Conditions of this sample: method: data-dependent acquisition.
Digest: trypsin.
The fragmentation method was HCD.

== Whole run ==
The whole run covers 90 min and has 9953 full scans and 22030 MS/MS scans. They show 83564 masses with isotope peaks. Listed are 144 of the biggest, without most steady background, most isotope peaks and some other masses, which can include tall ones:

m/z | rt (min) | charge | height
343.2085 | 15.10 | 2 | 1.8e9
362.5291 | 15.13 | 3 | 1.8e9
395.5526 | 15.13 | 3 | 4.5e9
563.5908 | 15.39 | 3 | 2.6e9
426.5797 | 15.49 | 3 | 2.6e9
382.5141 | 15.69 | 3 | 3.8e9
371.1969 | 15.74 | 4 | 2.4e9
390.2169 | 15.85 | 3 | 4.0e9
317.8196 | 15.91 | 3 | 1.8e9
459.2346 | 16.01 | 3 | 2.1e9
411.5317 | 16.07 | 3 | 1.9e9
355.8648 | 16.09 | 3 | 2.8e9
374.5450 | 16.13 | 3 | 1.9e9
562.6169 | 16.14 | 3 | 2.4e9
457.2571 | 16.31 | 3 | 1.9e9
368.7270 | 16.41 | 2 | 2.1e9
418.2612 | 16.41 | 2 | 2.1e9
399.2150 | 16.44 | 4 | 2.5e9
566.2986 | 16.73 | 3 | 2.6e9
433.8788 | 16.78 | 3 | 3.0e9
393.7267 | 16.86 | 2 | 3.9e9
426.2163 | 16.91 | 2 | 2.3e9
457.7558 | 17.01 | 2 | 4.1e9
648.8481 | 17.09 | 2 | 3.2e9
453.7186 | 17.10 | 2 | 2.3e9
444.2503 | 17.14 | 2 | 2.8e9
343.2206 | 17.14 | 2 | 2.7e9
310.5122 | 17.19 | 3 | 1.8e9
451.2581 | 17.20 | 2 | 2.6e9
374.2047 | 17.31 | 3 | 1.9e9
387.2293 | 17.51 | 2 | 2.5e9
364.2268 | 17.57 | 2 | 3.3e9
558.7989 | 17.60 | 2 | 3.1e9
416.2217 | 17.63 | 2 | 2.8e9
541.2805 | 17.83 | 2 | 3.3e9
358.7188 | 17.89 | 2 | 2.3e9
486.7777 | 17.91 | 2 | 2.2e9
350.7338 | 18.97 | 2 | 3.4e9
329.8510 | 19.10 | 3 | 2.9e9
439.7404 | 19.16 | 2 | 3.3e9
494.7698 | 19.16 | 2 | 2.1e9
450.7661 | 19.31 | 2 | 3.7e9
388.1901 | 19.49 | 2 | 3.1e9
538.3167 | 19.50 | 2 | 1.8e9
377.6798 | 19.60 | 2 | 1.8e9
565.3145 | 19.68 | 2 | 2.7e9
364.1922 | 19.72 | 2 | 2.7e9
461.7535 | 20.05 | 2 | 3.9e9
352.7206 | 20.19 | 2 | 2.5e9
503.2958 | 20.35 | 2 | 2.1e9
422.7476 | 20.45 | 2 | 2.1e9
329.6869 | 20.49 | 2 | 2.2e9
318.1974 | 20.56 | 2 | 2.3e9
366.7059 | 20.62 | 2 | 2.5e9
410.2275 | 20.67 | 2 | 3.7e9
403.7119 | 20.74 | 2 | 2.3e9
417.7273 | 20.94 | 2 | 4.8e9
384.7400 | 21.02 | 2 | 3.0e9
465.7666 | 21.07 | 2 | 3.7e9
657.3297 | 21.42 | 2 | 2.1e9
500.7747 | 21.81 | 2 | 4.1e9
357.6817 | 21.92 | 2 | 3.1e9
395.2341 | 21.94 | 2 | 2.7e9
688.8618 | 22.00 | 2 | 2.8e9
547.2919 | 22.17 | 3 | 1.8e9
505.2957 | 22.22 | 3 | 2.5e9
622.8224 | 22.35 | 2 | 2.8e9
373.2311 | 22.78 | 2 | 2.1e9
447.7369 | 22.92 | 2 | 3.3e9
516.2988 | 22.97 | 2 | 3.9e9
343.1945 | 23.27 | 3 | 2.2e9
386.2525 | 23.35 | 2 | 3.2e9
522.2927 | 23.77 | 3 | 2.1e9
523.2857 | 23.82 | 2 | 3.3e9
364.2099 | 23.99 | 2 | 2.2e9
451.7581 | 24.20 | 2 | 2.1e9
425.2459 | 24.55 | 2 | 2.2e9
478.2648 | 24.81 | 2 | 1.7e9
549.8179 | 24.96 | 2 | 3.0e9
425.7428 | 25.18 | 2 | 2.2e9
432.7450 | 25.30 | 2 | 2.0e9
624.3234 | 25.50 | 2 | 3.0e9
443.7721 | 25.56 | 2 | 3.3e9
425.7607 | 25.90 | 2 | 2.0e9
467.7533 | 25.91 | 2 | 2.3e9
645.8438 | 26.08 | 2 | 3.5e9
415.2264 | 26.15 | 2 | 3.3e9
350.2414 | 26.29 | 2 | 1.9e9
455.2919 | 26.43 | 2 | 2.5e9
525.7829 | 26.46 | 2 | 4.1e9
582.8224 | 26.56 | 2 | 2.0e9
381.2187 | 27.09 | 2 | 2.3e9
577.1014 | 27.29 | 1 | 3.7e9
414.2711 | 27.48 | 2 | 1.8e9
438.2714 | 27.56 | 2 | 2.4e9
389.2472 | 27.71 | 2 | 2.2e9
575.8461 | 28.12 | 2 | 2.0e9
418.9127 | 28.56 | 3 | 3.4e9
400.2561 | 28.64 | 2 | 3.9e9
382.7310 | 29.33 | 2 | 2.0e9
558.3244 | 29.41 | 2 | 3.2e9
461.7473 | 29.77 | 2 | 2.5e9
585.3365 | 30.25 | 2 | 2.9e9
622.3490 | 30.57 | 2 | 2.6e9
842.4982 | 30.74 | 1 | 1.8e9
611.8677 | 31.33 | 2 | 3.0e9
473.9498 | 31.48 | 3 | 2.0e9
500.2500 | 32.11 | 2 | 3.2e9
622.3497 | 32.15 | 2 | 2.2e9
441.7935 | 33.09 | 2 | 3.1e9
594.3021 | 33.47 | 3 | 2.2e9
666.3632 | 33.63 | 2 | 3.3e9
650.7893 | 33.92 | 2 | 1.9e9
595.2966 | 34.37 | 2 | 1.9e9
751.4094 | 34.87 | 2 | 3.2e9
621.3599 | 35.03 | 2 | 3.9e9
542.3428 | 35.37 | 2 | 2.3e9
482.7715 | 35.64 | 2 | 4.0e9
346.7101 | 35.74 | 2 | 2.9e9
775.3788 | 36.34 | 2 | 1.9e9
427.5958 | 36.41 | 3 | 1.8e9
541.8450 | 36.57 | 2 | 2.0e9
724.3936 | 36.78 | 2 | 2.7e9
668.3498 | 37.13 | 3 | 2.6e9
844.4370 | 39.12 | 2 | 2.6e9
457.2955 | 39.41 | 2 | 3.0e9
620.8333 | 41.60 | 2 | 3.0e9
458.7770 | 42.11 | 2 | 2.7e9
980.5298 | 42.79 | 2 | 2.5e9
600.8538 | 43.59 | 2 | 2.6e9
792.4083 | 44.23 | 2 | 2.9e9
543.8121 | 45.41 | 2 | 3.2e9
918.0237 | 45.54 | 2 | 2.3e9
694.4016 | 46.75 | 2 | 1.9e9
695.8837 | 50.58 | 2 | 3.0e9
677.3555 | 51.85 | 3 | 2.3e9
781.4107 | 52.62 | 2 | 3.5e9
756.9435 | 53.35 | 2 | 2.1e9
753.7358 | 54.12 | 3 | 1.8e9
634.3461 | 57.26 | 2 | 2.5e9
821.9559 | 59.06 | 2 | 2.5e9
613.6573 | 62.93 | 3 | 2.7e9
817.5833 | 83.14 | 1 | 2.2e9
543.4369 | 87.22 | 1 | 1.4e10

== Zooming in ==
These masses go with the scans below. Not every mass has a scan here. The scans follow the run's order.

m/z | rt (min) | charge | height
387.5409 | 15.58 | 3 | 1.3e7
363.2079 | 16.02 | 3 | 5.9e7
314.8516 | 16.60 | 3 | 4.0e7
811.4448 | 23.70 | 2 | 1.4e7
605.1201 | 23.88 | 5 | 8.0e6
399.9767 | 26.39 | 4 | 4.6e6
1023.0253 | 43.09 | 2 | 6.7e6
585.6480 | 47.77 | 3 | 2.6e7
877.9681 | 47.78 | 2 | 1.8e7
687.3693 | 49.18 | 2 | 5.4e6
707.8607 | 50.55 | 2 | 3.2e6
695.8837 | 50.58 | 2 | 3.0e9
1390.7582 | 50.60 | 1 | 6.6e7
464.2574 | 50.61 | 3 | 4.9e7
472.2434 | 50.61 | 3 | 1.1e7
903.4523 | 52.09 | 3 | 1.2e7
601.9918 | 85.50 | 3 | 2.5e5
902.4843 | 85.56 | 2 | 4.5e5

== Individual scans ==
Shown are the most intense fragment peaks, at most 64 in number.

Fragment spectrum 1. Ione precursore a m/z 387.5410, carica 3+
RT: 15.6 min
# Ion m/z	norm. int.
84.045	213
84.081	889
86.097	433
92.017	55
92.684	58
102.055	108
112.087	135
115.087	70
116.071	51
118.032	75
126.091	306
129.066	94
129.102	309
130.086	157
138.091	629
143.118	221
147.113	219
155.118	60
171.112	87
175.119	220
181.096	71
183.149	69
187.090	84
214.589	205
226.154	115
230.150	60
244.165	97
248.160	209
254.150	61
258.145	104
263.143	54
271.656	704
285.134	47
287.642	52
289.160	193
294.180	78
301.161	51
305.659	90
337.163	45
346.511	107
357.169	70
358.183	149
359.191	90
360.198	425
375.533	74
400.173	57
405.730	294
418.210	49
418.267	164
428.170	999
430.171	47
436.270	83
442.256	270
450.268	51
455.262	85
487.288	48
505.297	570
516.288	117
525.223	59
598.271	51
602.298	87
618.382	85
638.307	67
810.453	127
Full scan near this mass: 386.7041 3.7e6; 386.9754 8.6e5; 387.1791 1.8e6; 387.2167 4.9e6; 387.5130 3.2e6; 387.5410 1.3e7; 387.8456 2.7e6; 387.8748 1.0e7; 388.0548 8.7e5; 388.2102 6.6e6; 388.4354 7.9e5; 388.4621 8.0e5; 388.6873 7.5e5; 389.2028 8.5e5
Suggested sequence: EC[Carbamidomethyl]RPLSK[Acetyl]TK (fairly confident)
Peak assignments:
* 147.113 = y1+
* 248.160 = y2+
* 418.267 = y3+
* 505.297 = y4+
* 618.382 = y5+
* 436.270 = y7++
* 516.288 = y8++
* 129.102 = y1-H2O+
* 130.086 = y1-NH3+
* 230.150 = y2-H2O+
* 116.071 = y2-NH3++
* 487.288 = y4-H2O+
* 428.170 = b3-H2O+
* 214.589 = b3-H2O++
* 525.223 = b4-H2O+
* 638.307 = b5-H2O+
* 102.055 = a1+
* 359.191 = internal SK[Acetyl]T
* 84.045 = Imm-E-H2O
* 84.081 = Imm-K-NH3
* 86.097 = Imm-L/I
* 112.087 = Imm-R-NH3
* 126.091 = Imm-K(ac)-NH3
* 143.118 = Imm-K(ac)

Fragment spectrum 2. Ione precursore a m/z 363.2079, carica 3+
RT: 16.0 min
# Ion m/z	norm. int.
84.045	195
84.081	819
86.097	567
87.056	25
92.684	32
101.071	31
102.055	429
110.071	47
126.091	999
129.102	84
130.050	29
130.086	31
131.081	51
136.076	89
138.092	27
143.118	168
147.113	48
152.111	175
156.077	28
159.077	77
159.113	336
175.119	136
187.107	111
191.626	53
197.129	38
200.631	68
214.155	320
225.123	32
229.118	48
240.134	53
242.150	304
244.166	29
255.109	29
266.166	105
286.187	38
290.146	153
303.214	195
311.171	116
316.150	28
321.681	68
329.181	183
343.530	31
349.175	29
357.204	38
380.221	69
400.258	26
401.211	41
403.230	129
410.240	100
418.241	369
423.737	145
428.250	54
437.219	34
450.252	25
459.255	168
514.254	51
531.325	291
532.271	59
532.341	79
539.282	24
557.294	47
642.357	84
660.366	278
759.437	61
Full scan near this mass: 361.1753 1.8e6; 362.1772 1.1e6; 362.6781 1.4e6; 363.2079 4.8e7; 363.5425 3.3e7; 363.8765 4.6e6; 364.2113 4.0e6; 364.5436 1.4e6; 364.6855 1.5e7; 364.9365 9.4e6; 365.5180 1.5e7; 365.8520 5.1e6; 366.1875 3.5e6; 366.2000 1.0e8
Suggested sequence: K[Acetyl]ASVEIDRK (leaning) or [Acetyl]-KASVEIDRK (doubtful)
These differ only in where the modification sits.
Peak assignments (best match):
* 147.113 = y1+
* 303.214 = y2+
* 152.111 = y2++
* 418.241 = y3+
* 531.325 = y4+
* 266.166 = y4++
* 660.366 = y5+
* 759.437 = y6+
* 380.221 = y6++
* 423.737 = y7++
* 459.255 = y8++
* 242.150 = b2+
* 329.181 = b3+
* 428.250 = b4+
* 557.294 = b5+
* 129.102 = y1-H2O+
* 130.086 = y1-NH3+
* 286.187 = y2-NH3+
* 401.211 = y3-NH3+
* 642.357 = y5-H2O+
* 321.681 = y5-H2O++
* 450.252 = y8-H2O++
* 225.123 = b2-NH3+
* 311.171 = b3-H2O+
* 410.240 = b4-H2O+
* 539.282 = b5-H2O+
* 143.118 = a1+
* 214.155 = a2+
* 400.258 = a4+
* 357.204 = p-H2O+++
* 131.081 = internal AS-CO
* 159.077 = internal AS
* 159.113 = internal SV-CO
* 187.107 = internal SV
* 229.118 = internal VE
* 316.150 = internal SVE
* 84.045 = Imm-E-H2O
* 84.081 = Imm-K-NH3
* 86.097 = Imm-L/I
* 102.055 = Imm-E
* 126.091 = Imm-K(ac)-NH3

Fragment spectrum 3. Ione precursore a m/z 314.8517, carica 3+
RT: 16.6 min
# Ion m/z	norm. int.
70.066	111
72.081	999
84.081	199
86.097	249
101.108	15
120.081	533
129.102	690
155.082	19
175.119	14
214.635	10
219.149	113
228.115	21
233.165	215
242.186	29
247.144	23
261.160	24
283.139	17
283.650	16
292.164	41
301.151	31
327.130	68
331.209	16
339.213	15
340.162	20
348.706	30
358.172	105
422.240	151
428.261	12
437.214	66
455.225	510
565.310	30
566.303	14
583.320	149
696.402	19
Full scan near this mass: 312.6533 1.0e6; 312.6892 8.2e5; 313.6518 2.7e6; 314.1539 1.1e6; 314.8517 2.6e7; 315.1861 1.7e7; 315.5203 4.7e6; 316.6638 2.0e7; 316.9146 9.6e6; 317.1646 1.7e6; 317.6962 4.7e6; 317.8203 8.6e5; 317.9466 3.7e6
Suggested sequence: VFIKPGN[Ammonia-loss]GK (leaning)
Peak assignments:
* 301.151 = y3+
* 358.172 = y4+
* 455.225 = y5+
* 228.115 = y5++
* 583.320 = y6+
* 292.164 = y6++
* 696.402 = y7+
* 348.706 = y7++
* 422.240 = y8++
* 247.144 = b2+
* 129.102 = y1-H2O+
* 283.139 = y3-H2O+
* 340.162 = y4-H2O+
* 283.650 = y6-NH3++
* 219.149 = a2+
* 155.082 = internal PG
* 233.165 = internal FI-CO
* 242.186 = internal IK
* 261.160 = internal FI
* 70.066 = Imm-P
* 72.081 = Imm-V
* 84.081 = Imm-K-NH3
* 86.097 = Imm-L/I
* 101.108 = Imm-K
* 120.081 = Imm-F

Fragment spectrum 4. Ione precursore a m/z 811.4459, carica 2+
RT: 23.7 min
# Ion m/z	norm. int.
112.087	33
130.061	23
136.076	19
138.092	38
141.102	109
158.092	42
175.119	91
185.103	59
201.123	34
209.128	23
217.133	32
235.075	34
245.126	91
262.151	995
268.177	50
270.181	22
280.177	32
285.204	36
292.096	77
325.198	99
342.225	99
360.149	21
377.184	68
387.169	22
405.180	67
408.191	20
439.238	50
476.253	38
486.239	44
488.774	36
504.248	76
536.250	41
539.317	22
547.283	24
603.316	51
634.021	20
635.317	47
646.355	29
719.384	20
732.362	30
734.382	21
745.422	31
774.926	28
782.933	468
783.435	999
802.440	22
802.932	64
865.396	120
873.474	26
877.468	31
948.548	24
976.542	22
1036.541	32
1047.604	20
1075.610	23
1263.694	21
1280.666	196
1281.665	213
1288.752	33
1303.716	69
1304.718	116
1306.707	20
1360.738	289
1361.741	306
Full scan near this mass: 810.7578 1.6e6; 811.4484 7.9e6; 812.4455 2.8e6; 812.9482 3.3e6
Suggested sequence: [Carbamidomethyl]-KRPFYQVVVADSR (tentative) or K[Carbamidomethyl]RPFYQVVVADSR (doubtful)
These differ only in where the modification sits.
Peak assignments (best match):
* 175.119 = y1+
* 262.151 = y2+
* 547.283 = y5+
* 646.355 = y6+
* 745.422 = y7+
* 873.474 = y8+
* 1036.541 = y9+
* 1280.666 = y11+
* 342.225 = b2+
* 877.468 = b6+
* 439.238 = b6++
* 976.542 = b7+
* 488.774 = b7++
* 1075.610 = b8+
* 1360.738 = b11+
* 158.092 = y1-NH3+
* 245.126 = y2-NH3+
* 360.149 = y3-NH3+
* 325.198 = b2-NH3+
* 948.548 = a7+
* 1047.604 = a8+
* 802.440 = p-H2O++
* 802.932 = p-NH3++
* 270.181 = internal VVA
* 408.191 = internal PFY
* 536.250 = internal PFYQ
* 635.317 = internal PFYQV
* 112.087 = Imm-R-NH3
* 136.076 = Imm-Y
* 1281.665 = y11+ M+1
* 1361.741 = b11+ M+1

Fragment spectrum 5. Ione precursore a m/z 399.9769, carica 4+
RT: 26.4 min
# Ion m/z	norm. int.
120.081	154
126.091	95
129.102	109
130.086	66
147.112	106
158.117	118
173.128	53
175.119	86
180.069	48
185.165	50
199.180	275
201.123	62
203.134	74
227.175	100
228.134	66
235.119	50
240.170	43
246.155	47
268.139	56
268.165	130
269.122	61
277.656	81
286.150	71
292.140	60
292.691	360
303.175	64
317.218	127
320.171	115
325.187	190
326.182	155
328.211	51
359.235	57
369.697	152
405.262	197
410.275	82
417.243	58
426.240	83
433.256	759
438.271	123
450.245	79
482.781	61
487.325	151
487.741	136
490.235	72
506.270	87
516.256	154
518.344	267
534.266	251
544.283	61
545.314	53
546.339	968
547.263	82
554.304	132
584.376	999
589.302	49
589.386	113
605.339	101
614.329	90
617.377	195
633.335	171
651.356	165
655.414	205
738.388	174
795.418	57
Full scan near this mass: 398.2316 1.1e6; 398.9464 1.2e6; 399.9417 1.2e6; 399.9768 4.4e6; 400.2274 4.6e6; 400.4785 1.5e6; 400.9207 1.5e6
Suggested sequence: ERFTVLISPH[Carbamidomethyl]VNK (tentative)
Peak assignments:
* 147.112 = y1+
* 554.304 = y4+
* 277.656 = y4++
* 651.356 = y5+
* 326.182 = y5++
* 738.388 = y6+
* 369.697 = y6++
* 426.240 = y7++
* 482.781 = y8++
* 286.150 = b2+
* 534.266 = b4+
* 633.335 = b5+
* 129.102 = y1-H2O+
* 130.086 = y1-NH3+
* 268.139 = b2-H2O+
* 269.122 = b2-NH3+
* 516.256 = b4-H2O+
* 506.270 = a4+
* 605.339 = a5+
* 120.081 = Imm-F

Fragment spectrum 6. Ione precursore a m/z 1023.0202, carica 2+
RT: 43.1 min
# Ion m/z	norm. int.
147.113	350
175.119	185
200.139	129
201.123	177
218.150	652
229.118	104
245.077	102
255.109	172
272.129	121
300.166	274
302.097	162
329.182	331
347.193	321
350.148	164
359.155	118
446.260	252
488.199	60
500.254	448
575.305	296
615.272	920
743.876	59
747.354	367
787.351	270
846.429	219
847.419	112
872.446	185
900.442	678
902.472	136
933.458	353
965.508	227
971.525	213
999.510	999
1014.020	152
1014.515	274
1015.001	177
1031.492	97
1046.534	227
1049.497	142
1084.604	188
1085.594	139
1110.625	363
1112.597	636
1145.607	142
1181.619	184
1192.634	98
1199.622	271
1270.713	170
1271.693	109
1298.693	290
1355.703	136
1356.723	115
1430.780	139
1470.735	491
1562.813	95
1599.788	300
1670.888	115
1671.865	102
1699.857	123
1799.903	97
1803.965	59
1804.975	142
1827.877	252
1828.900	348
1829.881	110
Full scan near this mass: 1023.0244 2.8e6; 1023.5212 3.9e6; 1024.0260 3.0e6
Suggested sequence: DRVEDATLVLSVGDEVEAK (confident)
Peak assignments:
* 147.113 = y1+
* 218.150 = y2+
* 347.193 = y3+
* 446.260 = y4+
* 575.305 = y5+
* 747.354 = y7+
* 846.429 = y8+
* 933.458 = y9+
* 1046.534 = y10+
* 1145.607 = y11+
* 1430.780 = y14+
* 965.508 = y18++
* 500.254 = b4+
* 615.272 = b5+
* 787.351 = b7+
* 900.442 = b8+
* 999.510 = b9+
* 1112.597 = b10+
* 1199.622 = b11+
* 1298.693 = b12+
* 1355.703 = b13+
* 1470.735 = b14+
* 1599.788 = b15+
* 1827.877 = b17+
* 200.139 = y2-H2O+
* 201.123 = y2-NH3+
* 329.182 = y3-H2O+
* 255.109 = b2-NH3+
* 1181.619 = b11-H2O+
* 872.446 = a8+
* 1084.604 = a10+
* 1799.903 = a17+
* 1014.020 = p-H2O++
* 1014.515 = p-NH3++
* 229.118 = internal VE
* 245.077 = internal ED
* 302.097 = internal GDE
* 359.155 = internal SVGD

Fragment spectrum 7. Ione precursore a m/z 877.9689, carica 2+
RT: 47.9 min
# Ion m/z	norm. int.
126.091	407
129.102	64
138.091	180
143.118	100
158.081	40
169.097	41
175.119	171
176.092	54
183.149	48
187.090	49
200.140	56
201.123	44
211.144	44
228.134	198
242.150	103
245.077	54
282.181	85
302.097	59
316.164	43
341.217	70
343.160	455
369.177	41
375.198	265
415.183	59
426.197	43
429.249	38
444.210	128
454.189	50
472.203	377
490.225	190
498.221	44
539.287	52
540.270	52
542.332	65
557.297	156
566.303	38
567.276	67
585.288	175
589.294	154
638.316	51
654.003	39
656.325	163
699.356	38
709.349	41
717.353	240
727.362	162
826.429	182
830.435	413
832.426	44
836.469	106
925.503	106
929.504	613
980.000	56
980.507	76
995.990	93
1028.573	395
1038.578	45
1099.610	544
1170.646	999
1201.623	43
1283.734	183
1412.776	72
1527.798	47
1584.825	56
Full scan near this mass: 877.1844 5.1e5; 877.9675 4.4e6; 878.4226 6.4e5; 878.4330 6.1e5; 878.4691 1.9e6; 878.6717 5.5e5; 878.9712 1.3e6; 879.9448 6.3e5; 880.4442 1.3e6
Suggested sequence: K[Acetyl]GDEIAAVVLQVDAER (fairly confident)
Peak assignments:
* 175.119 = y1+
* 375.198 = y3+
* 490.225 = y4+
* 589.294 = y5+
* 717.353 = y6+
* 830.435 = y7+
* 929.504 = y8+
* 1028.573 = y9+
* 1099.610 = y10+
* 1170.646 = y11+
* 1283.734 = y12+
* 1412.776 = y13+
* 1527.798 = y14+
* 1584.825 = y15+
* 228.134 = b2+
* 343.160 = b3+
* 472.203 = b4+
* 585.288 = b5+
* 656.325 = b6+
* 727.362 = b7+
* 826.429 = b8+
* 925.503 = b9+
* 1038.578 = b10+
* 454.189 = b4-H2O+
* 567.276 = b5-H2O+
* 638.316 = b6-H2O+
* 709.349 = b7-H2O+
* 143.118 = a1+
* 200.140 = a2+
* 444.210 = a4+
* 242.150 = internal LQ
* 245.077 = internal DE
* 302.097 = internal GDE
* 341.217 = internal VLQ
* 415.183 = internal GDEI
* 126.091 = Imm-K(ac)-NH3

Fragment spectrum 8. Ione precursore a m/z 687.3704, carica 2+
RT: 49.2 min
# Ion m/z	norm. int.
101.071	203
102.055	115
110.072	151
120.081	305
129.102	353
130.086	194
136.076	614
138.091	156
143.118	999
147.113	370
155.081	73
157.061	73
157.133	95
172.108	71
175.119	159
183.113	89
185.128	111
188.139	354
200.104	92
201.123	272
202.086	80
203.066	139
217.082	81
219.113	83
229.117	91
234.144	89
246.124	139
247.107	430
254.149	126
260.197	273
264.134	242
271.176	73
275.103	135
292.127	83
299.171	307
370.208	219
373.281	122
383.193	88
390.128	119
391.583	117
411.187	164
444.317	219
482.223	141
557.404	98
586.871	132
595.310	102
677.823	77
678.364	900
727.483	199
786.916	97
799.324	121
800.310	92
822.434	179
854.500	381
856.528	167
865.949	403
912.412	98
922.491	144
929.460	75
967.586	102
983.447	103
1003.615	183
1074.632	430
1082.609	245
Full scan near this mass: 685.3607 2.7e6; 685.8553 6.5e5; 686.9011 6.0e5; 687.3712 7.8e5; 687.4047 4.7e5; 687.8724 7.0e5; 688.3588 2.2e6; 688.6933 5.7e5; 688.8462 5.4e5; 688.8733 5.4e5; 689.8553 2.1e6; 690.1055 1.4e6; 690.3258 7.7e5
Suggested sequence: QYDIN[Ammonia-loss]EAIALLK (leaning)
Peak assignments:
* 147.113 = y1+
* 260.197 = y2+
* 373.281 = y3+
* 444.317 = y4+
* 557.404 = y5+
* 854.500 = y8+
* 967.586 = y9+
* 1082.609 = y10+
* 292.127 = b2+
* 129.102 = y1-H2O+
* 130.086 = y1-NH3+
* 275.103 = b2-NH3+
* 390.128 = b3-NH3+
* 799.324 = b7-H2O+
* 800.310 = b7-NH3+
* 912.412 = b8-H2O+
* 983.447 = b9-H2O+
* 101.071 = a1+
* 264.134 = a2+
* 678.364 = p-H2O++
* 411.187 = internal IN[Ammonia-loss]EA
* 102.055 = Imm-E
* 136.076 = Imm-Y

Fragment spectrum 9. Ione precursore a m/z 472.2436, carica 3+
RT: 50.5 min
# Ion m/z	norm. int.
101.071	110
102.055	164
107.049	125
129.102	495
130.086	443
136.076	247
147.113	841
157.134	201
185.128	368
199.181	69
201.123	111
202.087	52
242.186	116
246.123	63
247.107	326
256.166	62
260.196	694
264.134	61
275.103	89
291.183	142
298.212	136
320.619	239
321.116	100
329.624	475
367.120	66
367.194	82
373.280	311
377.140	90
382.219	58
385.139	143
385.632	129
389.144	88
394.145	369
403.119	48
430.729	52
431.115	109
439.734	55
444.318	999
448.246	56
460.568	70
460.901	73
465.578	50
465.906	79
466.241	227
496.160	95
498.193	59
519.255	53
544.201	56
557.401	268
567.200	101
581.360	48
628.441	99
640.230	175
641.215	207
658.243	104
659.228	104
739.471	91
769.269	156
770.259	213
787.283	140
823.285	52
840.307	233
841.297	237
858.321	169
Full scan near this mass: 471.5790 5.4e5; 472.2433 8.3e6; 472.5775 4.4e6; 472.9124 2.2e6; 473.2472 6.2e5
Suggested sequence: QYDINEAIALLK plus an aluminium ion in place of three protons (+23.958 Da), site not determined (fairly confident)
Peak assignments:
* 147.113 = y1+
* 260.196 = y2+
* 373.280 = y3+
* 444.318 = y4+
* 557.401 = y5+
* 628.441 = y6+
* 431.115 = b3+
* 544.201 = b4+
* 658.243 = b5+
* 787.283 = b6+
* 858.321 = b7+
* 129.102 = y1-H2O+
* 130.086 = y1-NH3+
* 242.186 = y2-H2O+
* 739.471 = y7-H2O+
* 275.103 = b2-NH3+
* 640.230 = b5-H2O+
* 641.215 = b5-NH3+
* 769.269 = b6-H2O+
* 770.259 = b6-NH3+
* 840.307 = b7-H2O+
* 841.297 = b7-NH3+
* 101.071 = a1+
* 264.134 = a2+
* 403.119 = a3+
* 466.241 = p-H2O+++
* 157.134 = internal AI-CO
* 185.128 = internal AI
* 256.166 = internal AIA
* 298.212 = internal IAL
* 367.120 = internal D[Cation:Al]IN
* 496.160 = internal D[Cation:Al]INE
* 102.055 = Imm-E
* 136.076 = Imm-Y

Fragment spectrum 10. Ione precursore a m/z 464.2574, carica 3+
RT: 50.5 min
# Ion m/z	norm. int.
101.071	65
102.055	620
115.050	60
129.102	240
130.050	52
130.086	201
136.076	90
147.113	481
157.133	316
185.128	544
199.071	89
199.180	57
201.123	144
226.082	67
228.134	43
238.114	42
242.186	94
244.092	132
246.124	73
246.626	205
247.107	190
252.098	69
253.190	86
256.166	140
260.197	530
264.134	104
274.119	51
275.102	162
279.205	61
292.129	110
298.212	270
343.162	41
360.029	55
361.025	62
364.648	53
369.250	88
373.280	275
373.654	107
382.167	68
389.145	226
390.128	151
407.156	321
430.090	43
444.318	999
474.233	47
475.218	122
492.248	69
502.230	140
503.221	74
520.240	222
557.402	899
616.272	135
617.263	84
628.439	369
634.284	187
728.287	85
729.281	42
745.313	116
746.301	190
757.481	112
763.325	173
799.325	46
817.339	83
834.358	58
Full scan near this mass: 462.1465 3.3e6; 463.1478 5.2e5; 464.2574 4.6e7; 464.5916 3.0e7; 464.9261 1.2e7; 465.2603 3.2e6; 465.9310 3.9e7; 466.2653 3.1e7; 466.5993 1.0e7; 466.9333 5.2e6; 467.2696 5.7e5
Relative to scan 9, this peptide measures about 23.96 Da lighter. The peaks in common include scan 9's y1+, y2+, y3+, y4+, y5+ and y6+. Shifted by that mass: scan 9's b3+ to 407.156, b4+ to 520.240, b5+ to 634.284, b6+ to 763.325, b7+ to 834.358.
Suggested sequence: QYDINEAIALLK (confident)
Peak assignments:
* 147.113 = y1+
* 260.197 = y2+
* 373.280 = y3+
* 444.318 = y4+
* 557.402 = y5+
* 279.205 = y5++
* 628.439 = y6+
* 757.481 = y7+
* 292.129 = b2+
* 407.156 = b3+
* 520.240 = b4+
* 634.284 = b5+
* 763.325 = b6+
* 834.358 = b7+
* 129.102 = y1-H2O+
* 130.086 = y1-NH3+
* 242.186 = y2-H2O+
* 274.119 = b2-H2O+
* 275.102 = b2-NH3+
* 389.145 = b3-H2O+
* 390.128 = b3-NH3+
* 502.230 = b4-H2O+
* 616.272 = b5-H2O+
* 745.313 = b6-H2O+
* 746.301 = b6-NH3+
* 817.339 = b7-NH3+
* 101.071 = a1+
* 264.134 = a2+
* 492.248 = a4+
* 157.133 = internal AI-CO
* 185.128 = internal AI
* 226.082 = internal NE-H2O
* 228.134 = internal IN
* 244.092 = internal NE
* 256.166 = internal AIA
* 298.212 = internal IAL
* 343.162 = internal DIN
* 369.250 = internal AIAL
* 102.055 = Imm-E
* 136.076 = Imm-Y

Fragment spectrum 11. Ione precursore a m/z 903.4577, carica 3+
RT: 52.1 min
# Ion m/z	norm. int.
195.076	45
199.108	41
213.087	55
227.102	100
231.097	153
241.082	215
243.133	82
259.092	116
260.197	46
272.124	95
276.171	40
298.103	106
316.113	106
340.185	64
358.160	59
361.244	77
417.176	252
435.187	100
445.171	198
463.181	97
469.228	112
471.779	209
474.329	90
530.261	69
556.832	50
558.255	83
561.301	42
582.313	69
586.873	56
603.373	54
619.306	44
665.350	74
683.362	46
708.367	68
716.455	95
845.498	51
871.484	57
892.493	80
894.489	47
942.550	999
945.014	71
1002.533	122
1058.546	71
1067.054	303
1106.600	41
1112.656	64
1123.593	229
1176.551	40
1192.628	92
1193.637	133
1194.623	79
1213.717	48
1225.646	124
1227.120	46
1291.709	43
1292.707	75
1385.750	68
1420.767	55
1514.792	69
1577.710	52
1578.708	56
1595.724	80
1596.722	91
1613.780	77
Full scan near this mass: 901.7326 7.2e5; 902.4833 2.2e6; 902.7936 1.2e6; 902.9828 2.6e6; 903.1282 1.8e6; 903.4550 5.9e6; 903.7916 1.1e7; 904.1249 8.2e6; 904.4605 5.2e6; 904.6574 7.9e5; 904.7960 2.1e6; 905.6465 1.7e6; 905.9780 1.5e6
Suggested sequence: EEGFIEDFKVEGDTK[Acetyl]PELELTLK (fairly confident)
Peak assignments:
* 260.197 = y2+
* 361.244 = y3+
* 474.329 = y4+
* 603.373 = y5+
* 716.455 = y6+
* 845.498 = y7+
* 942.550 = y8+
* 471.779 = y8++
* 1112.656 = y9+
* 556.832 = y9++
* 1385.750 = y12+
* 1514.792 = y13+
* 871.484 = y15++
* 945.014 = y16++
* 1002.533 = y17++
* 1067.054 = y18++
* 1123.593 = y19++
* 1225.646 = y21++
* 259.092 = b2+
* 316.113 = b3+
* 463.181 = b4+
* 1058.546 = y18-NH3++
* 241.082 = b2-H2O+
* 298.103 = b3-H2O+
* 445.171 = b4-H2O+
* 558.255 = b5-H2O+
* 1176.551 = b10-H2O+
* 1578.708 = b14-H2O+
* 231.097 = a2+
* 435.187 = a4+
* 199.108 = internal PE-CO
* 227.102 = internal PE
* 243.133 = internal IE
* 276.171 = internal FK
* 340.185 = internal PEL
* 358.160 = internal IED
* 469.228 = internal PELE
* 582.313 = internal PELEL
* 683.362 = internal PELELT

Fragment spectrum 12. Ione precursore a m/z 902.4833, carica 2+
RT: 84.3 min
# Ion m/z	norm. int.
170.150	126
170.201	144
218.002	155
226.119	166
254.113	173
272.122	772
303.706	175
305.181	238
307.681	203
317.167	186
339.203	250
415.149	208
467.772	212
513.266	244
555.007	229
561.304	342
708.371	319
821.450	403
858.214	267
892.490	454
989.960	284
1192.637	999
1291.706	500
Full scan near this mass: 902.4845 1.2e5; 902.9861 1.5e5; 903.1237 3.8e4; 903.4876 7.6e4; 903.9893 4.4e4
Suggested sequence: EAAIQVSNVAIFNAATGK (fairly confident)
Peak assignments:
* 305.181 = y3+
* 561.304 = y6+
* 708.371 = y7+
* 821.450 = y8+
* 892.490 = y9+
* 1192.637 = y12+
* 1291.706 = y13+
* 272.122 = b3+
* 513.266 = b5+
* 254.113 = b3-H2O+

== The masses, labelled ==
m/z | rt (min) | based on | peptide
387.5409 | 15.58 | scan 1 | EC[Carbamidomethyl]RPLSK[Acetyl]TK
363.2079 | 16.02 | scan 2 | K[Acetyl]ASVEIDRK (site uncertain)
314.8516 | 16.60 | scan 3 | VFIKPGN[Ammonia-loss]GK (uncertain)
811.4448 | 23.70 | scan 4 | [Carbamidomethyl]-KRPFYQVVVADSR (only a guess)
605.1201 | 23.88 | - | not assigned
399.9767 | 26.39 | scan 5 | ERFTVLISPH[Carbamidomethyl]VNK (uncertain)
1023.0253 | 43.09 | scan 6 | DRVEDATLVLSVGDEVEAK
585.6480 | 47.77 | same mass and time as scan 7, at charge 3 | K[Acetyl]GDEIAAVVLQVDAER
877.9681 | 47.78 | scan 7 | K[Acetyl]GDEIAAVVLQVDAER
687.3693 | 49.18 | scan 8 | QYDIN[Ammonia-loss]EAIALLK (uncertain)
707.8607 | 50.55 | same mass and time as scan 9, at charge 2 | QYDINEAIALLK with an aluminium ion in place of three protons (+23.958 Da); the site is not settled
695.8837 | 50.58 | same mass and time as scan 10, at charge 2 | QYDINEAIALLK
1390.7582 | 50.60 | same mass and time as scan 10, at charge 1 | QYDINEAIALLK
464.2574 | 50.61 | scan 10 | QYDINEAIALLK
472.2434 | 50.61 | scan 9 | QYDINEAIALLK, carrying an aluminium ion in place of three protons (+23.958 Da) at an undetermined site
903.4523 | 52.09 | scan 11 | EEGFIEDFKVEGDTK[Acetyl]PELELTLK
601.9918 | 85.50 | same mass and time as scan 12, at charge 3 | EAAIQVSNVAIFNAATGK
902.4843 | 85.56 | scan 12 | EAAIQVSNVAIFNAATGK